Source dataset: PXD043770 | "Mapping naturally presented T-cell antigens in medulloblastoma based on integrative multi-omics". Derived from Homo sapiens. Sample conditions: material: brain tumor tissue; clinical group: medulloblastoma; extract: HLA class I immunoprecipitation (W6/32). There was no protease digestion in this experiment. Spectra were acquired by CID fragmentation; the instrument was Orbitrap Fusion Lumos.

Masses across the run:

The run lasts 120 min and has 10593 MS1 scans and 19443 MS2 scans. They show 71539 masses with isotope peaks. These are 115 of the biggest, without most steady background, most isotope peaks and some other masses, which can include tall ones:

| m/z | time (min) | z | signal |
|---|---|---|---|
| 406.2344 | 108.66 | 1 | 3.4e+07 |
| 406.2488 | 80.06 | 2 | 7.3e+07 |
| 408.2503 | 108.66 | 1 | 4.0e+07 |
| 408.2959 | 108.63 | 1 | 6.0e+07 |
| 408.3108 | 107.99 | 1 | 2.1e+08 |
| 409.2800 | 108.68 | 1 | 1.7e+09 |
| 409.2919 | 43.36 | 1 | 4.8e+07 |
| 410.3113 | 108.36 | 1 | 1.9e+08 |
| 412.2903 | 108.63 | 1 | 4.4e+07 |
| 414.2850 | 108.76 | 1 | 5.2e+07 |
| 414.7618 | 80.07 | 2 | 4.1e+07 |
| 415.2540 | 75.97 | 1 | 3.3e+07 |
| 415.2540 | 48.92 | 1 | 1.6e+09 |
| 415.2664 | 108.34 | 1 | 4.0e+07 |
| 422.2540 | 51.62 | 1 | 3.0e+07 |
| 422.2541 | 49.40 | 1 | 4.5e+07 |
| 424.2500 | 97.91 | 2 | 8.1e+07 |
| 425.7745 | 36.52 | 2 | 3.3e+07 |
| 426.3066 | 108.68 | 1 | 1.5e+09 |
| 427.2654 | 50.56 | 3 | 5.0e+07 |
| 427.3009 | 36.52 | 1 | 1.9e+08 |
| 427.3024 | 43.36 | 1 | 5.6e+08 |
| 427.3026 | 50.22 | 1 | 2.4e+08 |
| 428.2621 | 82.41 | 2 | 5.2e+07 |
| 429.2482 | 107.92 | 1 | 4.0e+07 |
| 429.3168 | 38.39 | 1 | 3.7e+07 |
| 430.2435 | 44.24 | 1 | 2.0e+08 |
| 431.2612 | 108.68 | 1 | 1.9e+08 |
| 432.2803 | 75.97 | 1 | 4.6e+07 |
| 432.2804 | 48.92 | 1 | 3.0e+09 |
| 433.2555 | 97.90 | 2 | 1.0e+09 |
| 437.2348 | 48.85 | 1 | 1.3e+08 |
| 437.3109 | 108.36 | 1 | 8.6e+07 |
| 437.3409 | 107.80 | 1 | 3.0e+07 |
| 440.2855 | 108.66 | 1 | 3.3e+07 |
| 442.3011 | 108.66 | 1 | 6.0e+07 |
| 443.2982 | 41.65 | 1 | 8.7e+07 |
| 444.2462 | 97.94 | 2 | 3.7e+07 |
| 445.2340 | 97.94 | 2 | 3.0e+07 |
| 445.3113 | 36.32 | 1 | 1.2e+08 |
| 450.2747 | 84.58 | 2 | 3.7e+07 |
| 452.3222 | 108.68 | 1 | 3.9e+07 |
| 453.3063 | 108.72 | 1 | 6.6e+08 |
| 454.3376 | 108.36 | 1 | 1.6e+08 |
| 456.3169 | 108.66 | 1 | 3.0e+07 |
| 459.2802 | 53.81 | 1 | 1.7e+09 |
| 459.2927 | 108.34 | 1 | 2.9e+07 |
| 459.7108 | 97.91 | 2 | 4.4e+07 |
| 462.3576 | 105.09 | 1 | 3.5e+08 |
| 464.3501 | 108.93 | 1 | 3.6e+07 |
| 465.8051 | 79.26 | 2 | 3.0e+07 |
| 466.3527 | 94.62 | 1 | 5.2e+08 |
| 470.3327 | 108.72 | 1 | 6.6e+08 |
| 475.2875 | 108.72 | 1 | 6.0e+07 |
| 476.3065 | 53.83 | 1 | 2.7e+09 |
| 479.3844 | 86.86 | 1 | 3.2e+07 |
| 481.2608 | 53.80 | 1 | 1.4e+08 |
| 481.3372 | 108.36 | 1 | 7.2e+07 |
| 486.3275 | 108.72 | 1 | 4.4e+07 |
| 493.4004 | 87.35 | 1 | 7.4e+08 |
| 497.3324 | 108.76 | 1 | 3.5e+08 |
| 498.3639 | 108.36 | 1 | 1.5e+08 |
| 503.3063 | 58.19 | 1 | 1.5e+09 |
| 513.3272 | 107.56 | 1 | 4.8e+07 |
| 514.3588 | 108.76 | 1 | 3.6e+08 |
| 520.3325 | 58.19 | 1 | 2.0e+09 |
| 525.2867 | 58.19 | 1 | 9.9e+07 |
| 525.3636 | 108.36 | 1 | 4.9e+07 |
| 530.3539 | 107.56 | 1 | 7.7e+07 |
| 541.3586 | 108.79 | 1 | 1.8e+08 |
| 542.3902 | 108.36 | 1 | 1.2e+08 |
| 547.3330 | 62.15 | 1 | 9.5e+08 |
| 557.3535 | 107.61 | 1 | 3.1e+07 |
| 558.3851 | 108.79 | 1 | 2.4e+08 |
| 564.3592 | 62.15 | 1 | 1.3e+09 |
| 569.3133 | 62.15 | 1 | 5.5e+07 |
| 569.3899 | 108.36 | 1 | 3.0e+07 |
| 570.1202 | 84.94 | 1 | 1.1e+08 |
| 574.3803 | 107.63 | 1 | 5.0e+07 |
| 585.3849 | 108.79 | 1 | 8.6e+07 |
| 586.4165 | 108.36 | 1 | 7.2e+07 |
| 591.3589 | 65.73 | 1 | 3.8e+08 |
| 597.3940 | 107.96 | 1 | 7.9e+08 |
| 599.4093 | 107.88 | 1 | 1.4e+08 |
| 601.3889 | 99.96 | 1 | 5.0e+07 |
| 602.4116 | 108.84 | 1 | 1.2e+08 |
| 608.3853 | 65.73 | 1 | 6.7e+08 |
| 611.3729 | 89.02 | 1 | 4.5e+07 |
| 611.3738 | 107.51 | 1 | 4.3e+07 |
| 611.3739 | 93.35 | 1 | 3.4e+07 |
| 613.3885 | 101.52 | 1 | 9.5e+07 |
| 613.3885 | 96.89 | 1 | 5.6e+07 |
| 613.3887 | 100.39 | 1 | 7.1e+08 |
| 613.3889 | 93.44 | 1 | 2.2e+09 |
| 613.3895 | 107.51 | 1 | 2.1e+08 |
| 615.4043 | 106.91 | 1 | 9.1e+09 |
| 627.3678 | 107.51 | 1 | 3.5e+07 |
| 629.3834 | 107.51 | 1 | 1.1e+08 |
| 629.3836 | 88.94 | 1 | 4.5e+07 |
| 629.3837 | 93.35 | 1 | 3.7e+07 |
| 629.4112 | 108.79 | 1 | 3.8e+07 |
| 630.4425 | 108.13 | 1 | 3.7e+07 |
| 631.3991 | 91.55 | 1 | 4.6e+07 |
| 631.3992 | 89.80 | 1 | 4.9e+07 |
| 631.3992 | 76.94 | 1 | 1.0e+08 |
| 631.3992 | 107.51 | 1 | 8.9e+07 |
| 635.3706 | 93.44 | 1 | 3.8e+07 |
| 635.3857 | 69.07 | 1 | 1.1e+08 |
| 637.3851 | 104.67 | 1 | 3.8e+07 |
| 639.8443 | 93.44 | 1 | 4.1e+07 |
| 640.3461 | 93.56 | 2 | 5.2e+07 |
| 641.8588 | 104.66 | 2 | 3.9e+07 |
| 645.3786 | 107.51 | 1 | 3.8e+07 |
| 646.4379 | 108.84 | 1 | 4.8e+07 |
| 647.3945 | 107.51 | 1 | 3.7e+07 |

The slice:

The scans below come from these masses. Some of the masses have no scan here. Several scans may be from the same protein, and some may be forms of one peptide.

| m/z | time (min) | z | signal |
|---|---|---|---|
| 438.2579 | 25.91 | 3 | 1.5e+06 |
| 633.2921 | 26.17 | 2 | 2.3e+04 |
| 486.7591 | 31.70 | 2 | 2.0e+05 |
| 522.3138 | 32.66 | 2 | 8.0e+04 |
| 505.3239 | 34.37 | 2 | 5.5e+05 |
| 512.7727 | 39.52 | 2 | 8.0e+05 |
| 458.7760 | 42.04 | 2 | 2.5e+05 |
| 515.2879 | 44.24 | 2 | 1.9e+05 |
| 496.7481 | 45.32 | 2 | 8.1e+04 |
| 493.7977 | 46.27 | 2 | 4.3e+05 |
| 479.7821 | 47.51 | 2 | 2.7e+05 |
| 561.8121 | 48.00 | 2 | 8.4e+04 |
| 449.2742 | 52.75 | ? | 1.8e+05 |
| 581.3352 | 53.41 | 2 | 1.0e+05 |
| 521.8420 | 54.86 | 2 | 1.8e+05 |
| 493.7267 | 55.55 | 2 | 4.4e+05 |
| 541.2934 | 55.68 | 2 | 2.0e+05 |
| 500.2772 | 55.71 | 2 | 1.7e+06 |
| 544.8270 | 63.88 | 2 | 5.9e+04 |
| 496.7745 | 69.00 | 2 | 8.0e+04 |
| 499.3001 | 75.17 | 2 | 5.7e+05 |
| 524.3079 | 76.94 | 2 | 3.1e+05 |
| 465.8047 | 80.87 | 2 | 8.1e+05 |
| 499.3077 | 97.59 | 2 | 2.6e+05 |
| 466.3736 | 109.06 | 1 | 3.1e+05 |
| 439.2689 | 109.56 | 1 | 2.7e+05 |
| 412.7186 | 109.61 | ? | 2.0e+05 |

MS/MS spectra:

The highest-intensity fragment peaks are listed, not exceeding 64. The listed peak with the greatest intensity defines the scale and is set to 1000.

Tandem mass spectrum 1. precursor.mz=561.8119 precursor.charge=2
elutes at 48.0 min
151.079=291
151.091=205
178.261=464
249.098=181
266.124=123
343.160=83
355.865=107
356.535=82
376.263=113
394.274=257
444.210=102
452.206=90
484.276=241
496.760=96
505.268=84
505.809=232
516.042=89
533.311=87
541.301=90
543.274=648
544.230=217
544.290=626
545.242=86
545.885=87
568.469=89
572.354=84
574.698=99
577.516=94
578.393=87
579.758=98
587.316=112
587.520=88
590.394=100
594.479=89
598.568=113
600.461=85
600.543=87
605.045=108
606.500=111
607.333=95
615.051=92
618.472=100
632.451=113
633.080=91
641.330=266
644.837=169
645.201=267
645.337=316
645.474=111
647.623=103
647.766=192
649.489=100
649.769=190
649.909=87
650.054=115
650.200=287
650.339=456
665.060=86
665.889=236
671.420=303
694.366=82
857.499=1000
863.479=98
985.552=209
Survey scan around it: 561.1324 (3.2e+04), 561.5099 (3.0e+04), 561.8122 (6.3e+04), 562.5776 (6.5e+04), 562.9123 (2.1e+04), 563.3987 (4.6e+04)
Matched peaks: 572.354 y5; 671.420 y6; 857.499 y7; 985.552 y8; 266.124 b2; 452.206 b3; 249.098 b2-NH3
Match: HQWVNGIRI
Chance of being right: 0.99
Next best: none
From: Ras-associated and pleckstrin homology domains-containing protein 1 (RAPH1, Q70E73)

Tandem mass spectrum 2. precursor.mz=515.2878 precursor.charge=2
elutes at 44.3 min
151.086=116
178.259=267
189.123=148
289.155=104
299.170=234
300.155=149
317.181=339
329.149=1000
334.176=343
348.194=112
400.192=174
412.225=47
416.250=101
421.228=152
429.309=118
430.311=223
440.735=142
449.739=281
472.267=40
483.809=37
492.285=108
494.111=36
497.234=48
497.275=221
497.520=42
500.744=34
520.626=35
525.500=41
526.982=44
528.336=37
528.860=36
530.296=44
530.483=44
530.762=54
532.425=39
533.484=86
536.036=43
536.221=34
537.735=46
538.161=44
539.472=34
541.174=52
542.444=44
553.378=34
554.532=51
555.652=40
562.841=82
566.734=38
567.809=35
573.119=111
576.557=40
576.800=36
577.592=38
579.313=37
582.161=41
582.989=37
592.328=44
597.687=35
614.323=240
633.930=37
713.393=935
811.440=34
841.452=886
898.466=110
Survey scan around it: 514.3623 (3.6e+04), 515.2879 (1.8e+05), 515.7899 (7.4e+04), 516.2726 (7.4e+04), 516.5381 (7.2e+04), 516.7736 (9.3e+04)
Matched peaks: 189.123 y2; 317.181 y3; 416.250 y4; 400.192 b3; 614.323 b5; 713.393 b6; 841.452 b7; 421.228 b7^2+; 898.466 b8; 449.739 b8^2+; 299.170 y3-H2O; 300.155 y3-NH3; 348.194 b6-H2O^2+; 412.225 b7-H2O^2+; 440.735 b8-H2O^2+
Match: RQDLTVQGI
Chance of being right: 0.98
Next best: none
From: Leukocyte receptor cluster member 8 (LENG8, Q96PV6)

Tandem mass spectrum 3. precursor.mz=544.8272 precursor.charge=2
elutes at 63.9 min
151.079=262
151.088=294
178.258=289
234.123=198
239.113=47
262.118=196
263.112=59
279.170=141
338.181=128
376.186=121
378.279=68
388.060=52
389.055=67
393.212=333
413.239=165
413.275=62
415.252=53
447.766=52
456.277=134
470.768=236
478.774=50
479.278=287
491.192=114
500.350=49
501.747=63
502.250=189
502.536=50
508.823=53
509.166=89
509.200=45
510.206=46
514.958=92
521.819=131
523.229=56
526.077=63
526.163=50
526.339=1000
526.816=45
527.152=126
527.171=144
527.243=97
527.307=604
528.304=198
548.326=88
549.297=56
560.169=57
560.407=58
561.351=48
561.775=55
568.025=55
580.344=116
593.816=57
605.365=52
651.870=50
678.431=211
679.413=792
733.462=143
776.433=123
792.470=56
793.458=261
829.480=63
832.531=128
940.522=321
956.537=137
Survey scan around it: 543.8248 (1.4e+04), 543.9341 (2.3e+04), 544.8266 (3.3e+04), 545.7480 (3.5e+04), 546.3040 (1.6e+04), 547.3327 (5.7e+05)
Matched peaks: 279.170 y2; 393.212 y3; 605.365 y5; 733.462 y6; 832.531 y7; 479.278 b8^2+; 376.186 y3-NH3; 239.113 b2-H2O; 338.181 b3-H2O; 580.344 b5-NH3; 678.431 b6-H2O; 679.413 b6-NH3; 792.470 b7-H2O; 793.458 b7-NH3; 940.522 b8-NH3; 470.768 b8-NH3^2+
Match: QQVKLVNFI
Chance of being right: 0.99
Next best: none
From: Zinc finger protein 277 (ZNF277, Q9NRM2)

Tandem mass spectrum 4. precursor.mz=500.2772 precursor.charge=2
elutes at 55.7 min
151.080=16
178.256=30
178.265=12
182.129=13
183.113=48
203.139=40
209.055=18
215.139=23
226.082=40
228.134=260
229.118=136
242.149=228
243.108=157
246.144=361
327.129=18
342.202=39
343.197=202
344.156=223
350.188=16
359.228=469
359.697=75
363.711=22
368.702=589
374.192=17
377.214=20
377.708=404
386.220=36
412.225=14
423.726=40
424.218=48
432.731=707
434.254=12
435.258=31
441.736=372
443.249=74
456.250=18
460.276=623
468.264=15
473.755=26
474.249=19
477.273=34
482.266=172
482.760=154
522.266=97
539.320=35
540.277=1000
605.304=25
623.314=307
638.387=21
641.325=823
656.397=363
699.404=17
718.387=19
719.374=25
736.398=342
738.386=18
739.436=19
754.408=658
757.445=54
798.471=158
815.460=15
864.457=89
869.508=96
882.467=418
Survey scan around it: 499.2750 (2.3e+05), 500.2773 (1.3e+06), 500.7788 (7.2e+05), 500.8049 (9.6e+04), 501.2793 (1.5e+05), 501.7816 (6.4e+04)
Matched peaks: 246.144 y2; 359.228 y3; 460.276 y4; 656.397 y6; 757.445 y7; 243.108 b2; 344.156 b3; 540.277 b5; 641.325 b6; 754.408 b7; 882.467 b8; 228.134 y2-H2O; 229.118 y2-NH3; 342.202 y3-NH3; 443.249 y4-NH3; 638.387 y6-H2O; 739.436 y7-H2O; 226.082 b2-NH3; 327.129 b3-NH3; 522.266 b5-H2O; 623.314 b6-H2O; 736.398 b7-H2O; 864.457 b8-H2O; 215.139 internal TL; 242.149 internal LQ; 343.197 internal TLQ; 539.320 internal PVTLQ
Match: NQTPVTLQV
Chance of being right: 0.99
Next best: none
From: Splicing factor U2AF 65 kDa subunit (U2AF2, P26368)

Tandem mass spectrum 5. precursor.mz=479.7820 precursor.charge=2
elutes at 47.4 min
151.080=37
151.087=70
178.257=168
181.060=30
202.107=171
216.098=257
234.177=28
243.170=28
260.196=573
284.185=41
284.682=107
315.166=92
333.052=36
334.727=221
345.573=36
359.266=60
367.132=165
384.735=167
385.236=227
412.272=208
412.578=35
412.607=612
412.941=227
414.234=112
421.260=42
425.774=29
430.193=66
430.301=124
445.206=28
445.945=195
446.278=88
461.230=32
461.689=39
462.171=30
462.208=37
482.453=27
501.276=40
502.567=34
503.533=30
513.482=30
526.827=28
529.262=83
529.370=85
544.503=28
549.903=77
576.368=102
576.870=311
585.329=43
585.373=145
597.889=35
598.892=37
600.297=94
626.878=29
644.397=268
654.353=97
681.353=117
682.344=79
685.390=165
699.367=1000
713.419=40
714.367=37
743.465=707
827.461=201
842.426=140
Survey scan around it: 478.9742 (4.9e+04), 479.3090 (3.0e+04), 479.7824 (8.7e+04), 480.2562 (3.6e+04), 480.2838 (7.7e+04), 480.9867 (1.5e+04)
Matched peaks: 260.196 y2; 359.266 y3; 430.301 y4; 529.370 y5; 644.397 y6; 743.465 y7; 216.098 b2; 315.166 b3; 430.193 b4; 529.262 b5; 600.297 b6; 699.367 b7; 827.461 b8; 414.234 b8^2+; 243.170 y2-NH3; 681.353 b7-H2O; 682.344 b7-NH3
Match: SQVDVAVKI
Chance of being right: 0.99
Next best: none
From: Mismatch repair endonuclease PMS2 (PMS2, P54278)

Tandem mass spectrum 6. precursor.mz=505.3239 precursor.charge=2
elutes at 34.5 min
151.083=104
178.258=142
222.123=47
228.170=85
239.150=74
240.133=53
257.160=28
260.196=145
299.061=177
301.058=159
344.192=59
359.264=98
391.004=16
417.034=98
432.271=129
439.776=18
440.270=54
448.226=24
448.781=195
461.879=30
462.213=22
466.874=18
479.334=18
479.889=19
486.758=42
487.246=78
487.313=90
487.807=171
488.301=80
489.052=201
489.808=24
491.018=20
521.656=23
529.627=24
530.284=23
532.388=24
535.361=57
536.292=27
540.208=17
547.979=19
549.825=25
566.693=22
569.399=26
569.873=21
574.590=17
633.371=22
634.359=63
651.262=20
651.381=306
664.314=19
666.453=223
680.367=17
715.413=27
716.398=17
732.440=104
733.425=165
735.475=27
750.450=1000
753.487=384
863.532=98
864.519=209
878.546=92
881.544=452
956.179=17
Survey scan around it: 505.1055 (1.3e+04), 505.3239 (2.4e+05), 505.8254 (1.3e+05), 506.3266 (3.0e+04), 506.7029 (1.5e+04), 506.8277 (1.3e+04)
Matched peaks: 260.196 y2; 359.264 y3; 569.399 y5; 666.453 y6; 753.487 y7; 881.544 y8; 257.160 b2; 344.192 b3; 651.381 b6; 750.450 b7; 878.546 b8; 439.776 b8^2+; 735.475 y7-H2O; 863.532 y8-H2O; 864.519 y8-NH3; 432.271 y8-H2O^2+; 239.150 b2-H2O; 240.133 b2-NH3; 633.371 b6-H2O; 634.359 b6-NH3; 732.440 b7-H2O; 733.425 b7-NH3; 228.170 internal VK; 535.361 internal PPIVK
Match: KQSPPIVKI
Chance of being right: 0.99
Next best: none
From: Solute carrier family 41 member 3 (SLC41A3, Q96GZ6)

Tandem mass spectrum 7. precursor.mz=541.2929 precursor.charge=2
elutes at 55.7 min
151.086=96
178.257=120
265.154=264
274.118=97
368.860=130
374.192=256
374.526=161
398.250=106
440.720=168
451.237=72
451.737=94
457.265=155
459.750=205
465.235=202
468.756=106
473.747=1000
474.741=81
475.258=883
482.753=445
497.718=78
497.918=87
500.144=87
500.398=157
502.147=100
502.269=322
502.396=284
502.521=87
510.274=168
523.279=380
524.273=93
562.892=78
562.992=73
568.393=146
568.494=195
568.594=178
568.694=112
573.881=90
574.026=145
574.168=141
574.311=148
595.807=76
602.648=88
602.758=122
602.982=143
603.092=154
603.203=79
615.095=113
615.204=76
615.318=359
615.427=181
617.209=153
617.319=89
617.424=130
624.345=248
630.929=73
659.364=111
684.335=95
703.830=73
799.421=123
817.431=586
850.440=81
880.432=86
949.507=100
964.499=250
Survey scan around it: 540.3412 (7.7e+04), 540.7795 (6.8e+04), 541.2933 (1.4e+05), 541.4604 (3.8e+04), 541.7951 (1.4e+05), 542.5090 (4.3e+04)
Matched peaks: 265.154 y2; 684.335 y6; 398.250 b3; 659.364 b5; 817.431 b7; 964.499 b8; 482.753 b8^2+; 799.421 b7-H2O; 473.747 b8-H2O^2+
Match: RQIFNGTFV
Chance of being right: 0.98
Next best: none
From: Large ribosomal subunit protein uL30 (RPL7, P18124)

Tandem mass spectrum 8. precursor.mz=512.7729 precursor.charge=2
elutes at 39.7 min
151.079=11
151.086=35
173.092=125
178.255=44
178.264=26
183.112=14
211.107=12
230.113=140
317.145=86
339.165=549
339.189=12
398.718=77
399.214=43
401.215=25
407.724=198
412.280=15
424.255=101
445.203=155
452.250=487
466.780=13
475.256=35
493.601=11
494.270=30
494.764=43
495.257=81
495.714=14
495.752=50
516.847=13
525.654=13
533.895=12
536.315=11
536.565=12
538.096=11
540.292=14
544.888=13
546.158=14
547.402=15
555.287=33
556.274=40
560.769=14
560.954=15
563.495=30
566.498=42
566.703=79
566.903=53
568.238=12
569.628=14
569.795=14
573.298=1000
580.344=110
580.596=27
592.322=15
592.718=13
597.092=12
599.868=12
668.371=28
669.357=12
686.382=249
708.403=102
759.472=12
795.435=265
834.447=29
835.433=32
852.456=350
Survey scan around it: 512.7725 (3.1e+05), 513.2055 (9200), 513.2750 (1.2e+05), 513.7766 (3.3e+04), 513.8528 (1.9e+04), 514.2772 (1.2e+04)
Matched peaks: -
Match: unassigned

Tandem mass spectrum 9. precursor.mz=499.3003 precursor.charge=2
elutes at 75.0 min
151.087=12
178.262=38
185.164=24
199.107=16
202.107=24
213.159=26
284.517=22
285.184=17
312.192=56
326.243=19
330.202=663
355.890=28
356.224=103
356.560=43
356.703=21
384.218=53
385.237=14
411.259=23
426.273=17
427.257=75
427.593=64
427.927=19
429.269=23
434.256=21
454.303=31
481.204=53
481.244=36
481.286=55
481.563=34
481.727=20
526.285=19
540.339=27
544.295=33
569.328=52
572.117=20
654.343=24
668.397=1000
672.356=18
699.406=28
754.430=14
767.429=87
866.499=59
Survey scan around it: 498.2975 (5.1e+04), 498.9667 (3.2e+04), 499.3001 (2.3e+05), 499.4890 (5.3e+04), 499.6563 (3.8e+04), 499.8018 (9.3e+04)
Matched peaks: 330.202 y3; 429.269 y4; 544.295 y5; 672.356 y6; 213.159 b2; 326.243 b3; 454.303 b4; 569.328 b5; 668.397 b6; 866.499 b8; 312.192 y3-H2O; 411.259 y4-H2O; 526.285 y5-H2O; 654.343 y6-H2O; 767.429 y7-H2O; 185.164 a2; 199.107 internal PT
Match: VLIQDVPTL
Chance of being right: 0.99
Next best: none
From: Glutamate receptor 4 (GRIA4, P48058)

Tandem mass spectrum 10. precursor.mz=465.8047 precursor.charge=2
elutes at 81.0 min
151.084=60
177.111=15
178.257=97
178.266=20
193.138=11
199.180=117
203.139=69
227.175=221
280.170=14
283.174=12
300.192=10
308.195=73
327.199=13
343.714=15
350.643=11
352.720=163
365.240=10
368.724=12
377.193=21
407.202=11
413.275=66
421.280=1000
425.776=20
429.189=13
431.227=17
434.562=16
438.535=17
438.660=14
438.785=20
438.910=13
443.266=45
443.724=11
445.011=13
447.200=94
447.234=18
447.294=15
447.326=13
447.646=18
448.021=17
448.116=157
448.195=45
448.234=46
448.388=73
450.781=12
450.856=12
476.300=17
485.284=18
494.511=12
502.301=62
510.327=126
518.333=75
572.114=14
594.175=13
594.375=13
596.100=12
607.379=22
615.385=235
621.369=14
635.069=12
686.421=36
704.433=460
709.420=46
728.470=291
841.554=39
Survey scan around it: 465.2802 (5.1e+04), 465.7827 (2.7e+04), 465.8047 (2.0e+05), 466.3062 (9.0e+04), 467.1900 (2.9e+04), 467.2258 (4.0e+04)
Matched peaks: 203.139 y2; 413.275 y4; 510.327 y5; 607.379 y6; 704.433 y7; 227.175 b2; 421.280 b4; 518.333 b5; 615.385 b6; 728.470 b7; 841.554 b8; 199.180 a2; 308.195 internal LPP; 502.301 internal PPPPL
Match: LLPPPPLLA
Chance of being right: 0.99
Next best: none
From: Astrotactin-2 (ASTN2, O75129)

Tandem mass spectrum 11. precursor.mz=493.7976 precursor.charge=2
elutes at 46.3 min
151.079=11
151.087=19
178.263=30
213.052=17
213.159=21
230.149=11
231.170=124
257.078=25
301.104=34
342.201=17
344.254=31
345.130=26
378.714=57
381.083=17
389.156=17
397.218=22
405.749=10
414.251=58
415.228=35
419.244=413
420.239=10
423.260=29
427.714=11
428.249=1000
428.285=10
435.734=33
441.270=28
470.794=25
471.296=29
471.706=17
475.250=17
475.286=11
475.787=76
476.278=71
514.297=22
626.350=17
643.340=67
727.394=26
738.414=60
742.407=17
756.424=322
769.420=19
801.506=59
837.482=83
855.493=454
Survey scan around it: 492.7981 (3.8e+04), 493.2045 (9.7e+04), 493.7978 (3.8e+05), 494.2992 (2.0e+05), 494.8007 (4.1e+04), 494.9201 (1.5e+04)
Matched peaks: 231.170 y2; 344.254 y3; 801.506 y7; 415.228 b4; 643.340 b6; 756.424 b7; 378.714 b7^2+; 855.493 b8; 428.249 b8^2+; 213.159 y2-H2O; 397.218 b4-H2O; 738.414 b7-H2O; 837.482 b8-H2O; 419.244 b8-H2O^2+; 230.149 internal TK; 342.201 internal EVL; 441.270 internal EVLV
Match: GQTKEVLVI
Chance of being right: 0.98
Next best: none
From: SWI/SNF-related matrix-associated actin-dependent regulator of chromatin subfamily A containing DEAD/H box 1 (SMARCAD1, Q9H4L7)

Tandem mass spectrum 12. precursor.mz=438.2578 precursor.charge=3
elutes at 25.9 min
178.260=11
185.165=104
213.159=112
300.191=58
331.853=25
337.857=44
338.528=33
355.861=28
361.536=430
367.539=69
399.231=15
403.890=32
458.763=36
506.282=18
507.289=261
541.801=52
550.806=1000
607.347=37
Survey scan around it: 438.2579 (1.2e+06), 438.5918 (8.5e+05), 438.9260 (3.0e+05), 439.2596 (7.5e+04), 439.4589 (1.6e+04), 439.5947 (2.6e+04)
Matched peaks: 458.763 y8^2+; 507.289 y9^2+; 338.528 y9^3+; 550.806 y10^2+; 367.539 y10^3+; 607.347 y11^2+; 213.159 b2; 300.191 b3; 399.231 y7-H2O^2+; 541.801 y10-H2O^2+; 185.165 a2
Match: VLSPTVQISNRV
Chance of being right: 0.90
Next best: none
From: RalA-binding protein 1 (RALBP1, Q15311)

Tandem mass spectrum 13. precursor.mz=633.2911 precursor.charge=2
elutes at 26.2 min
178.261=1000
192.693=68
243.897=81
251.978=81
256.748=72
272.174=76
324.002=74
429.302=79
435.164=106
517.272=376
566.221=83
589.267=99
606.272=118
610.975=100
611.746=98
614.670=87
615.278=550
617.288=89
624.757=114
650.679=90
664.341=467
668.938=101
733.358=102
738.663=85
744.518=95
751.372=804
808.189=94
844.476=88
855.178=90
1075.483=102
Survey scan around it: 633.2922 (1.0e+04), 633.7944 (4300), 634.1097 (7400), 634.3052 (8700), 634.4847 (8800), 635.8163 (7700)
Matched peaks: -
Match: not identified

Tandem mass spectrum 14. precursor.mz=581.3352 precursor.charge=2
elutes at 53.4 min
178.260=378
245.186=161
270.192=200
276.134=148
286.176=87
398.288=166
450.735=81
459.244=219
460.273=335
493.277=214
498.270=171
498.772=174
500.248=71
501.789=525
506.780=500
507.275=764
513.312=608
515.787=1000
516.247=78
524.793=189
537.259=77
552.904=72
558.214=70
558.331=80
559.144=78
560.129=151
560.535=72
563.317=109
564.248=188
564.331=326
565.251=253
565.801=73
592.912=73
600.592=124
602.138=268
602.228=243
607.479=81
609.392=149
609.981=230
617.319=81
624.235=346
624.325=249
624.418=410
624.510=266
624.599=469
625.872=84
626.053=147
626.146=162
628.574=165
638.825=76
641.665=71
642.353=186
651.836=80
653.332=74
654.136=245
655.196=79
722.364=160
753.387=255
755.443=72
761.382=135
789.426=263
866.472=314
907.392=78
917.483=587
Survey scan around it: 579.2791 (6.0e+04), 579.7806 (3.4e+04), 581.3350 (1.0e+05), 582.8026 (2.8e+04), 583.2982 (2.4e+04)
Matched peaks: 245.186 y2; 270.192 b2; 398.288 b3; 513.312 b4; 642.353 b5; 789.426 b6; 917.483 b7; 459.244 b7^2+; 515.787 b8^2+; 450.735 b7-NH3^2+; 506.780 b8-H2O^2+; 507.275 b8-NH3^2+
Match: RIKDEFQLL
Chance of being right: 0.99
Next best: none
From: TLE family member 5 (TLE5, Q08117)

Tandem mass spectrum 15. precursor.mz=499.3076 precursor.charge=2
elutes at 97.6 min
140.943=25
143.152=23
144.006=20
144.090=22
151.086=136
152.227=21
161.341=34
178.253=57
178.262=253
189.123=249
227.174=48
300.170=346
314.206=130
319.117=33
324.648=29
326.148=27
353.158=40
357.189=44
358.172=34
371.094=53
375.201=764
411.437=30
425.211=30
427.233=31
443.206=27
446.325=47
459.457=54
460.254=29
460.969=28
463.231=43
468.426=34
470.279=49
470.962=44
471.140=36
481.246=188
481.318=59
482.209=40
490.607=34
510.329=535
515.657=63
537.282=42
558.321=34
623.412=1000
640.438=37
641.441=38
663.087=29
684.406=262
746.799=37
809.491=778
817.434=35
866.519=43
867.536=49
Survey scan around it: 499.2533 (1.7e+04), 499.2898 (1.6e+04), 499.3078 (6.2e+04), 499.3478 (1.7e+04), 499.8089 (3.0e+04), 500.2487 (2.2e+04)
Matched peaks: 189.123 y2; 375.201 y3; 684.406 y6; 227.174 b2; 314.206 b3; 510.329 b5; 623.412 b6; 809.491 b7; 866.519 b8; 357.189 y3-H2O; 470.279 y4-H2O; 300.170 internal LW
Match: LLSPVLWGL
Chance of being right: 0.99
Next best: none
From: Glutamate receptor 2 (GRIA2, P42262)

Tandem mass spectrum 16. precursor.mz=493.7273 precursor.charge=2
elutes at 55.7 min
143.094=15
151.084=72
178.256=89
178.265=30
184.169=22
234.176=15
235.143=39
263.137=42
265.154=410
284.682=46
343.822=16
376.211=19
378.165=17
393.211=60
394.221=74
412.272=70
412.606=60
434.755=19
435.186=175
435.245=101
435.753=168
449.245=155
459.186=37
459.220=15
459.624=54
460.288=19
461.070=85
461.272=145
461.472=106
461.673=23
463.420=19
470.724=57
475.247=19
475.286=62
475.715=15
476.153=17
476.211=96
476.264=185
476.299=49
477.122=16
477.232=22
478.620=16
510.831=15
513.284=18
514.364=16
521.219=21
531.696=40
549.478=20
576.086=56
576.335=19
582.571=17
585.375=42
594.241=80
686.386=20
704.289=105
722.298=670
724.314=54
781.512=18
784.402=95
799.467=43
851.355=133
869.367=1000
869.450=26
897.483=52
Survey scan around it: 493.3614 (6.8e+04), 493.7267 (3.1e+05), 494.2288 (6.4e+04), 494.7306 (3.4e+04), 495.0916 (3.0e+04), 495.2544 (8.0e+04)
Matched peaks: 265.154 y2; 393.211 y3; 724.314 y6; 263.137 b2; 378.165 b3; 594.241 b5; 722.298 b6; 869.367 b7; 477.232 y4-NH3; 704.289 b6-H2O; 851.355 b7-H2O; 235.143 a2
Match: YVDDTQFV
Chance of being right: 0.98
Next best: none
From: HLA class I histocompatibility antigen, alpha chain E (HLA-E, P13747) (or a close relative)

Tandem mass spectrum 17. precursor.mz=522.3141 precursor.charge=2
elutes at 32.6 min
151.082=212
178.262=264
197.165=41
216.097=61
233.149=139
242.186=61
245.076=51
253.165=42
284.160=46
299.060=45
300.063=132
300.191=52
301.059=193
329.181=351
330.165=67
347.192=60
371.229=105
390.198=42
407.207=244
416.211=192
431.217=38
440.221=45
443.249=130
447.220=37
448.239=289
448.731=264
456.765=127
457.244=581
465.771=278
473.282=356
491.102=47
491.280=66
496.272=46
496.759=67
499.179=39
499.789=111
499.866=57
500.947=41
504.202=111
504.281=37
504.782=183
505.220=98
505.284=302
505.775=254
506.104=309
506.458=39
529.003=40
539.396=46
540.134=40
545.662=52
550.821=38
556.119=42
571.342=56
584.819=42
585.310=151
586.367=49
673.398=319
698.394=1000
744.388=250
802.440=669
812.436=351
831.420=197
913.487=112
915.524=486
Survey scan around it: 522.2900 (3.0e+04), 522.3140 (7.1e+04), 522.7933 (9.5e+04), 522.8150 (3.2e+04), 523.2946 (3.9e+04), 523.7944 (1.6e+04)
Matched peaks: 473.282 y4; 586.367 y5; 673.398 y6; 802.440 y7; 915.524 y8; 242.186 b2; 371.229 b3; 571.342 b5; 456.765 b8^2+; 330.165 internal LES; 443.249 internal LESI
Match: KLESIGQRI
Chance of being right: 0.99
Next best: none
From: Phosphatidylinositol 3,4,5-trisphosphate-dependent Rac exchanger 1 protein (PREX1, Q8TCU6)

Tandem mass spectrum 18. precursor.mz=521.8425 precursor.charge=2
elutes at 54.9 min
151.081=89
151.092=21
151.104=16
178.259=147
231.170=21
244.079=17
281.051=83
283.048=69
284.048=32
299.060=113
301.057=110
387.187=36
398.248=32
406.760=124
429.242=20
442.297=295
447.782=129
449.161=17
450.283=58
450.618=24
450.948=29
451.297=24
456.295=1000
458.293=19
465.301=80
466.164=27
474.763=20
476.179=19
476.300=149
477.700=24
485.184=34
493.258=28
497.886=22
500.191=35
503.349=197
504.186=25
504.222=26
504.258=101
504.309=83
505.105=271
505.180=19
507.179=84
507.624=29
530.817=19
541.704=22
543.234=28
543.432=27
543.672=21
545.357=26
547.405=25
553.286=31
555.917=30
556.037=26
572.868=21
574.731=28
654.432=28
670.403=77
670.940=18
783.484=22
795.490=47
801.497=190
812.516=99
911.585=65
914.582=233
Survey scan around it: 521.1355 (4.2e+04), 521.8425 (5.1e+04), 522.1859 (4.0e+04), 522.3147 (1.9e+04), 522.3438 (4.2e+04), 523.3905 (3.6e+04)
Matched peaks: 231.170 y2; 654.432 y6; 801.497 y7; 914.582 y8; 545.357 b4; 812.516 b7; 406.760 b7^2+; 911.585 b8; 456.295 b8^2+; 795.490 b7-NH3; 398.248 b7-NH3^2+; 447.782 b8-NH3^2+
Match: KLFRGPLVI
Chance of being right: 0.99
Next best: none
From: TRPM8 channel-associated factor 1 (TCAF1, Q9Y4C2)

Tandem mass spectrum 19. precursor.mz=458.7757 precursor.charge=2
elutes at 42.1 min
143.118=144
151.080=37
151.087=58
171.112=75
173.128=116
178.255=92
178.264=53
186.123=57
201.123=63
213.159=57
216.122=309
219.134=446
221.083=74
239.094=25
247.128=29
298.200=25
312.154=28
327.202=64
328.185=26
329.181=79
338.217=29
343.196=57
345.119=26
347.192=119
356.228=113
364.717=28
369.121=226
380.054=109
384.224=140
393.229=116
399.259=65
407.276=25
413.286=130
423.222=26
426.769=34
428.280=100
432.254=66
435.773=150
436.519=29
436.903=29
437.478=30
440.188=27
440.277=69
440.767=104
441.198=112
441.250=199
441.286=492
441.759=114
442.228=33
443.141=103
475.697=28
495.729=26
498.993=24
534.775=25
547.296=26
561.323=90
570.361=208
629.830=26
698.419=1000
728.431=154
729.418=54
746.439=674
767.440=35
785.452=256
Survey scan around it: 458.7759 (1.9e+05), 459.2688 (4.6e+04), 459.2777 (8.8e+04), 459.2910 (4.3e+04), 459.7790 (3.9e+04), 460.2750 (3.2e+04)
Matched peaks: 219.134 y2; 347.192 y3; 561.323 y5; 746.439 y7; 171.112 b2; 356.228 b4; 570.361 b6; 698.419 b7; 785.452 b8; 393.229 b8^2+; 201.123 y2-H2O; 329.181 y3-H2O; 728.431 y7-H2O; 729.418 y7-NH3; 364.717 y7-H2O^2+; 338.217 b4-H2O; 767.440 b8-H2O; 384.224 b8-H2O^2+; 143.118 a2; 186.123 internal GK; 343.196 internal TLQ
Match: GLGKTLQSI
Chance of being right: 0.90
Next best: GLGKTIQSI (prob. 0.10)
These differ only by I and L, which have the same mass.
From: TATA-binding protein-associated factor 172 (BTAF1, O14981) (or a close relative)

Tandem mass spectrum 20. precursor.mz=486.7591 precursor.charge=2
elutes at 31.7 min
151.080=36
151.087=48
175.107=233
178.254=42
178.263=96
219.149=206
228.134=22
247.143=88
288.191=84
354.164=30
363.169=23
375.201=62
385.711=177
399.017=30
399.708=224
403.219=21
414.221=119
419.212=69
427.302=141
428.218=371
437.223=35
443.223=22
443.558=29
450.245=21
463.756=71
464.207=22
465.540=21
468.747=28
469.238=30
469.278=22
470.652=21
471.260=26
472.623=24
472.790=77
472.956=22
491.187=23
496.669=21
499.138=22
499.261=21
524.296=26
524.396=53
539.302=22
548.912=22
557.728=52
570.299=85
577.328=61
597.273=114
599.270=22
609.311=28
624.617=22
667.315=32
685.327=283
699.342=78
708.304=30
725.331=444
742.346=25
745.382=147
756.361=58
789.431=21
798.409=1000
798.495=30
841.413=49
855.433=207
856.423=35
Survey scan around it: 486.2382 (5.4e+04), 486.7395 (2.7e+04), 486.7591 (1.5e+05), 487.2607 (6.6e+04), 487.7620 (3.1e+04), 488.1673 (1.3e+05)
Matched peaks: 175.107 y2; 288.191 y3; 403.219 y4; 745.382 y7; 437.223 y8^2+; 228.134 b2; 499.261 b4; 570.299 b5; 685.327 b6; 798.409 b7; 399.708 b7^2+; 855.433 b8; 428.218 b8^2+; 667.315 b6-H2O; 419.212 b8-H2O^2+
Match: VQRDADIGV
Chance of being right: 0.99
Next best: none
From: Flotillin-2 (FLOT2, Q14254)

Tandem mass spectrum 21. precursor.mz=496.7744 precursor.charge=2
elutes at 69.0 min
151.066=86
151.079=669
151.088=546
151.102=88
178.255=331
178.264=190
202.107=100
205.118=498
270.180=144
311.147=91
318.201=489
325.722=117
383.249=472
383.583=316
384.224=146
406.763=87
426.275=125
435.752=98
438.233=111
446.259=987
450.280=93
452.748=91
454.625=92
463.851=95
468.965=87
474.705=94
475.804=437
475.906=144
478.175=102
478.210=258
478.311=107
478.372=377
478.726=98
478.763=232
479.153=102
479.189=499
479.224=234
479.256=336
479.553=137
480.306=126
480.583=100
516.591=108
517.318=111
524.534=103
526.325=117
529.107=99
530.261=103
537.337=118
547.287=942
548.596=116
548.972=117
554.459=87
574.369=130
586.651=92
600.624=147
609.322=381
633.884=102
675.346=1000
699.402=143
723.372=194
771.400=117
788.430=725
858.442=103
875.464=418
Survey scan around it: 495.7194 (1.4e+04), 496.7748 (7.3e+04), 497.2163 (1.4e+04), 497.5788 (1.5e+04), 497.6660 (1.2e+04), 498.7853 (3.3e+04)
Matched peaks: 205.118 y2; 318.201 y3; 446.259 y4; 609.322 y5; 723.372 y6; 270.180 b3; 384.224 b4; 547.287 b5; 675.346 b6; 788.430 b7; 875.464 b8; 530.261 b5-NH3; 771.400 b7-NH3; 858.442 b8-NH3
Match: GLVNYQISV
Chance of being right: 0.99
Next best: none
From: Beta-glucuronidase (GUSB, P08236)

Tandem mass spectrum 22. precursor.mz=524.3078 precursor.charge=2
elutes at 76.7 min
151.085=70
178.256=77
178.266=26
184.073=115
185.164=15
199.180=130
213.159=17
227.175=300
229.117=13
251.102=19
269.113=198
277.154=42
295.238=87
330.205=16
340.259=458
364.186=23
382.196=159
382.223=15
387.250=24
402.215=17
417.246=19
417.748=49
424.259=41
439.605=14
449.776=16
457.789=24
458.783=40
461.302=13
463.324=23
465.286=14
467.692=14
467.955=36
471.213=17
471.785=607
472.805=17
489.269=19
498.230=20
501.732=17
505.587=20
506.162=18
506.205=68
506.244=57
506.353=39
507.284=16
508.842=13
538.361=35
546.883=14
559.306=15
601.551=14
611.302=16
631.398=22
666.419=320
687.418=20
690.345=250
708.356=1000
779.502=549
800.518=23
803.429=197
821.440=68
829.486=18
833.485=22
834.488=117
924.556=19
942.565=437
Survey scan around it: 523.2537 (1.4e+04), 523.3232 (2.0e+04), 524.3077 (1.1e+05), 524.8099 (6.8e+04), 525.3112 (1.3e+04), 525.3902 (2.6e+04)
Matched peaks: 269.113 y2; 382.196 y3; 611.302 y5; 708.356 y6; 821.440 y7; 227.175 b2; 340.259 b3; 538.361 b5; 666.419 b6; 779.502 b7; 942.565 b8; 251.102 y2-H2O; 364.186 y3-H2O; 690.345 y6-H2O; 803.429 y7-H2O; 924.556 b8-H2O; 199.180 a2; 277.154 internal IY
Match: LLLPTQIYS
Chance of being right: 0.99
Next best: none
From: Signal transducer CD24 (CD24, P25063)

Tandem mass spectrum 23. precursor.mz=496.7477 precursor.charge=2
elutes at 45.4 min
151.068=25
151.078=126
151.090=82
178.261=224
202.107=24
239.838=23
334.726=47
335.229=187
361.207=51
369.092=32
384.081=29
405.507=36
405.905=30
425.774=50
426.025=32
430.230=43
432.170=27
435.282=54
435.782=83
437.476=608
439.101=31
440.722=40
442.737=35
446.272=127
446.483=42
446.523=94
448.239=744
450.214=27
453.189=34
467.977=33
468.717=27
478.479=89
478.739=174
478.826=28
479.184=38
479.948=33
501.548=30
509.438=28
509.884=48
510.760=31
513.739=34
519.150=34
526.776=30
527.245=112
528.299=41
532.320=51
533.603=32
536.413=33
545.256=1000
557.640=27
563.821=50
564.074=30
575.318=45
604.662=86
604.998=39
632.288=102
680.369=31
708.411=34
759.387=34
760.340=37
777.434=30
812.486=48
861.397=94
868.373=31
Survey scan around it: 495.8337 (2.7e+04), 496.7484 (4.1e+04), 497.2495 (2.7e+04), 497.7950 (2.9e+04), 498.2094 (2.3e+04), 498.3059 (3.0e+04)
Matched peaks: 361.207 y3; 448.239 y4; 432.170 b4; 545.256 b5; 632.288 b6; 760.340 b7; 861.397 b8; 430.230 y4-H2O; 759.387 y7-H2O; 527.245 b5-H2O
Match: SQTDLSQTI
Chance of being right: 0.80
Next best: SQTDLSQIT (prob. 0.15)
Another sequence also explains some of the peaks.
From: Torsin-1A-interacting protein 1 (TOR1AIP1, Q5JTV8), if the peptide is right

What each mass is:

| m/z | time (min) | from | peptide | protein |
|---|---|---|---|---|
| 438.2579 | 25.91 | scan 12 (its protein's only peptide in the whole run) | VLSPTVQISNRV | RALBP1 (rests on one peptide) |
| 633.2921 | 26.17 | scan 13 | not assigned | - |
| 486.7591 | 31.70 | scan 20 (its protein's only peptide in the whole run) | VQRDADIGV | FLOT2 (rests on one peptide) |
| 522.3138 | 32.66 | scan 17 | KLESIGQRI | PREX1 |
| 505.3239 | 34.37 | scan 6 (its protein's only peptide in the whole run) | KQSPPIVKI | SLC41A3 (rests on one peptide) |
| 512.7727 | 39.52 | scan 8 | not assigned | - |
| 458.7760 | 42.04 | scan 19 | GLGKTLQSI | BTAF1 (or a close relative) |
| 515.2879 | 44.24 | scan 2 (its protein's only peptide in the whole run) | RQDLTVQGI | LENG8 (rests on one peptide) |
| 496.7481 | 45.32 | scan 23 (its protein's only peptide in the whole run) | SQTDLSQTI (uncertain) | TOR1AIP1, if the peptide is right (rests on one peptide) |
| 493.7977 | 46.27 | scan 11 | GQTKEVLVI | SMARCAD1 |
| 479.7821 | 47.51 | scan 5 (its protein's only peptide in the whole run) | SQVDVAVKI | PMS2 (rests on one peptide) |
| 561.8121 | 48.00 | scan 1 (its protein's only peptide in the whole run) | HQWVNGIRI | RAPH1 (rests on one peptide) |
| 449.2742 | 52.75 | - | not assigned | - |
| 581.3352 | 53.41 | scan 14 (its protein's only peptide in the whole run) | RIKDEFQLL | TLE5 (rests on one peptide) |
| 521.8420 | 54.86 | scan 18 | KLFRGPLVI | TCAF1 |
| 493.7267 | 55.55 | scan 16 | YVDDTQFV | HLA-E (or a close relative) |
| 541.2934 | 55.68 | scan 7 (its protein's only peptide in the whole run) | RQIFNGTFV | RPL7 (rests on one peptide) |
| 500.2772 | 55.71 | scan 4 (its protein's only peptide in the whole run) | NQTPVTLQV | U2AF2 (rests on one peptide) |
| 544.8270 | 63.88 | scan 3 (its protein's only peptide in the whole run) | QQVKLVNFI | ZNF277 (rests on one peptide) |
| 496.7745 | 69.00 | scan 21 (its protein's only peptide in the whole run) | GLVNYQISV | GUSB (rests on one peptide) |
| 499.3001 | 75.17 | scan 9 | VLIQDVPTL | GRIA4 |
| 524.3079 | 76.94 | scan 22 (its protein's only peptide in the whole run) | LLLPTQIYS | CD24 (rests on one peptide) |
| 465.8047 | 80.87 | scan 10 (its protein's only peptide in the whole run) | LLPPPPLLA | ASTN2 (rests on one peptide) |
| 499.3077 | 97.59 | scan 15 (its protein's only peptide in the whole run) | LLSPVLWGL | GRIA2 (rests on one peptide) |
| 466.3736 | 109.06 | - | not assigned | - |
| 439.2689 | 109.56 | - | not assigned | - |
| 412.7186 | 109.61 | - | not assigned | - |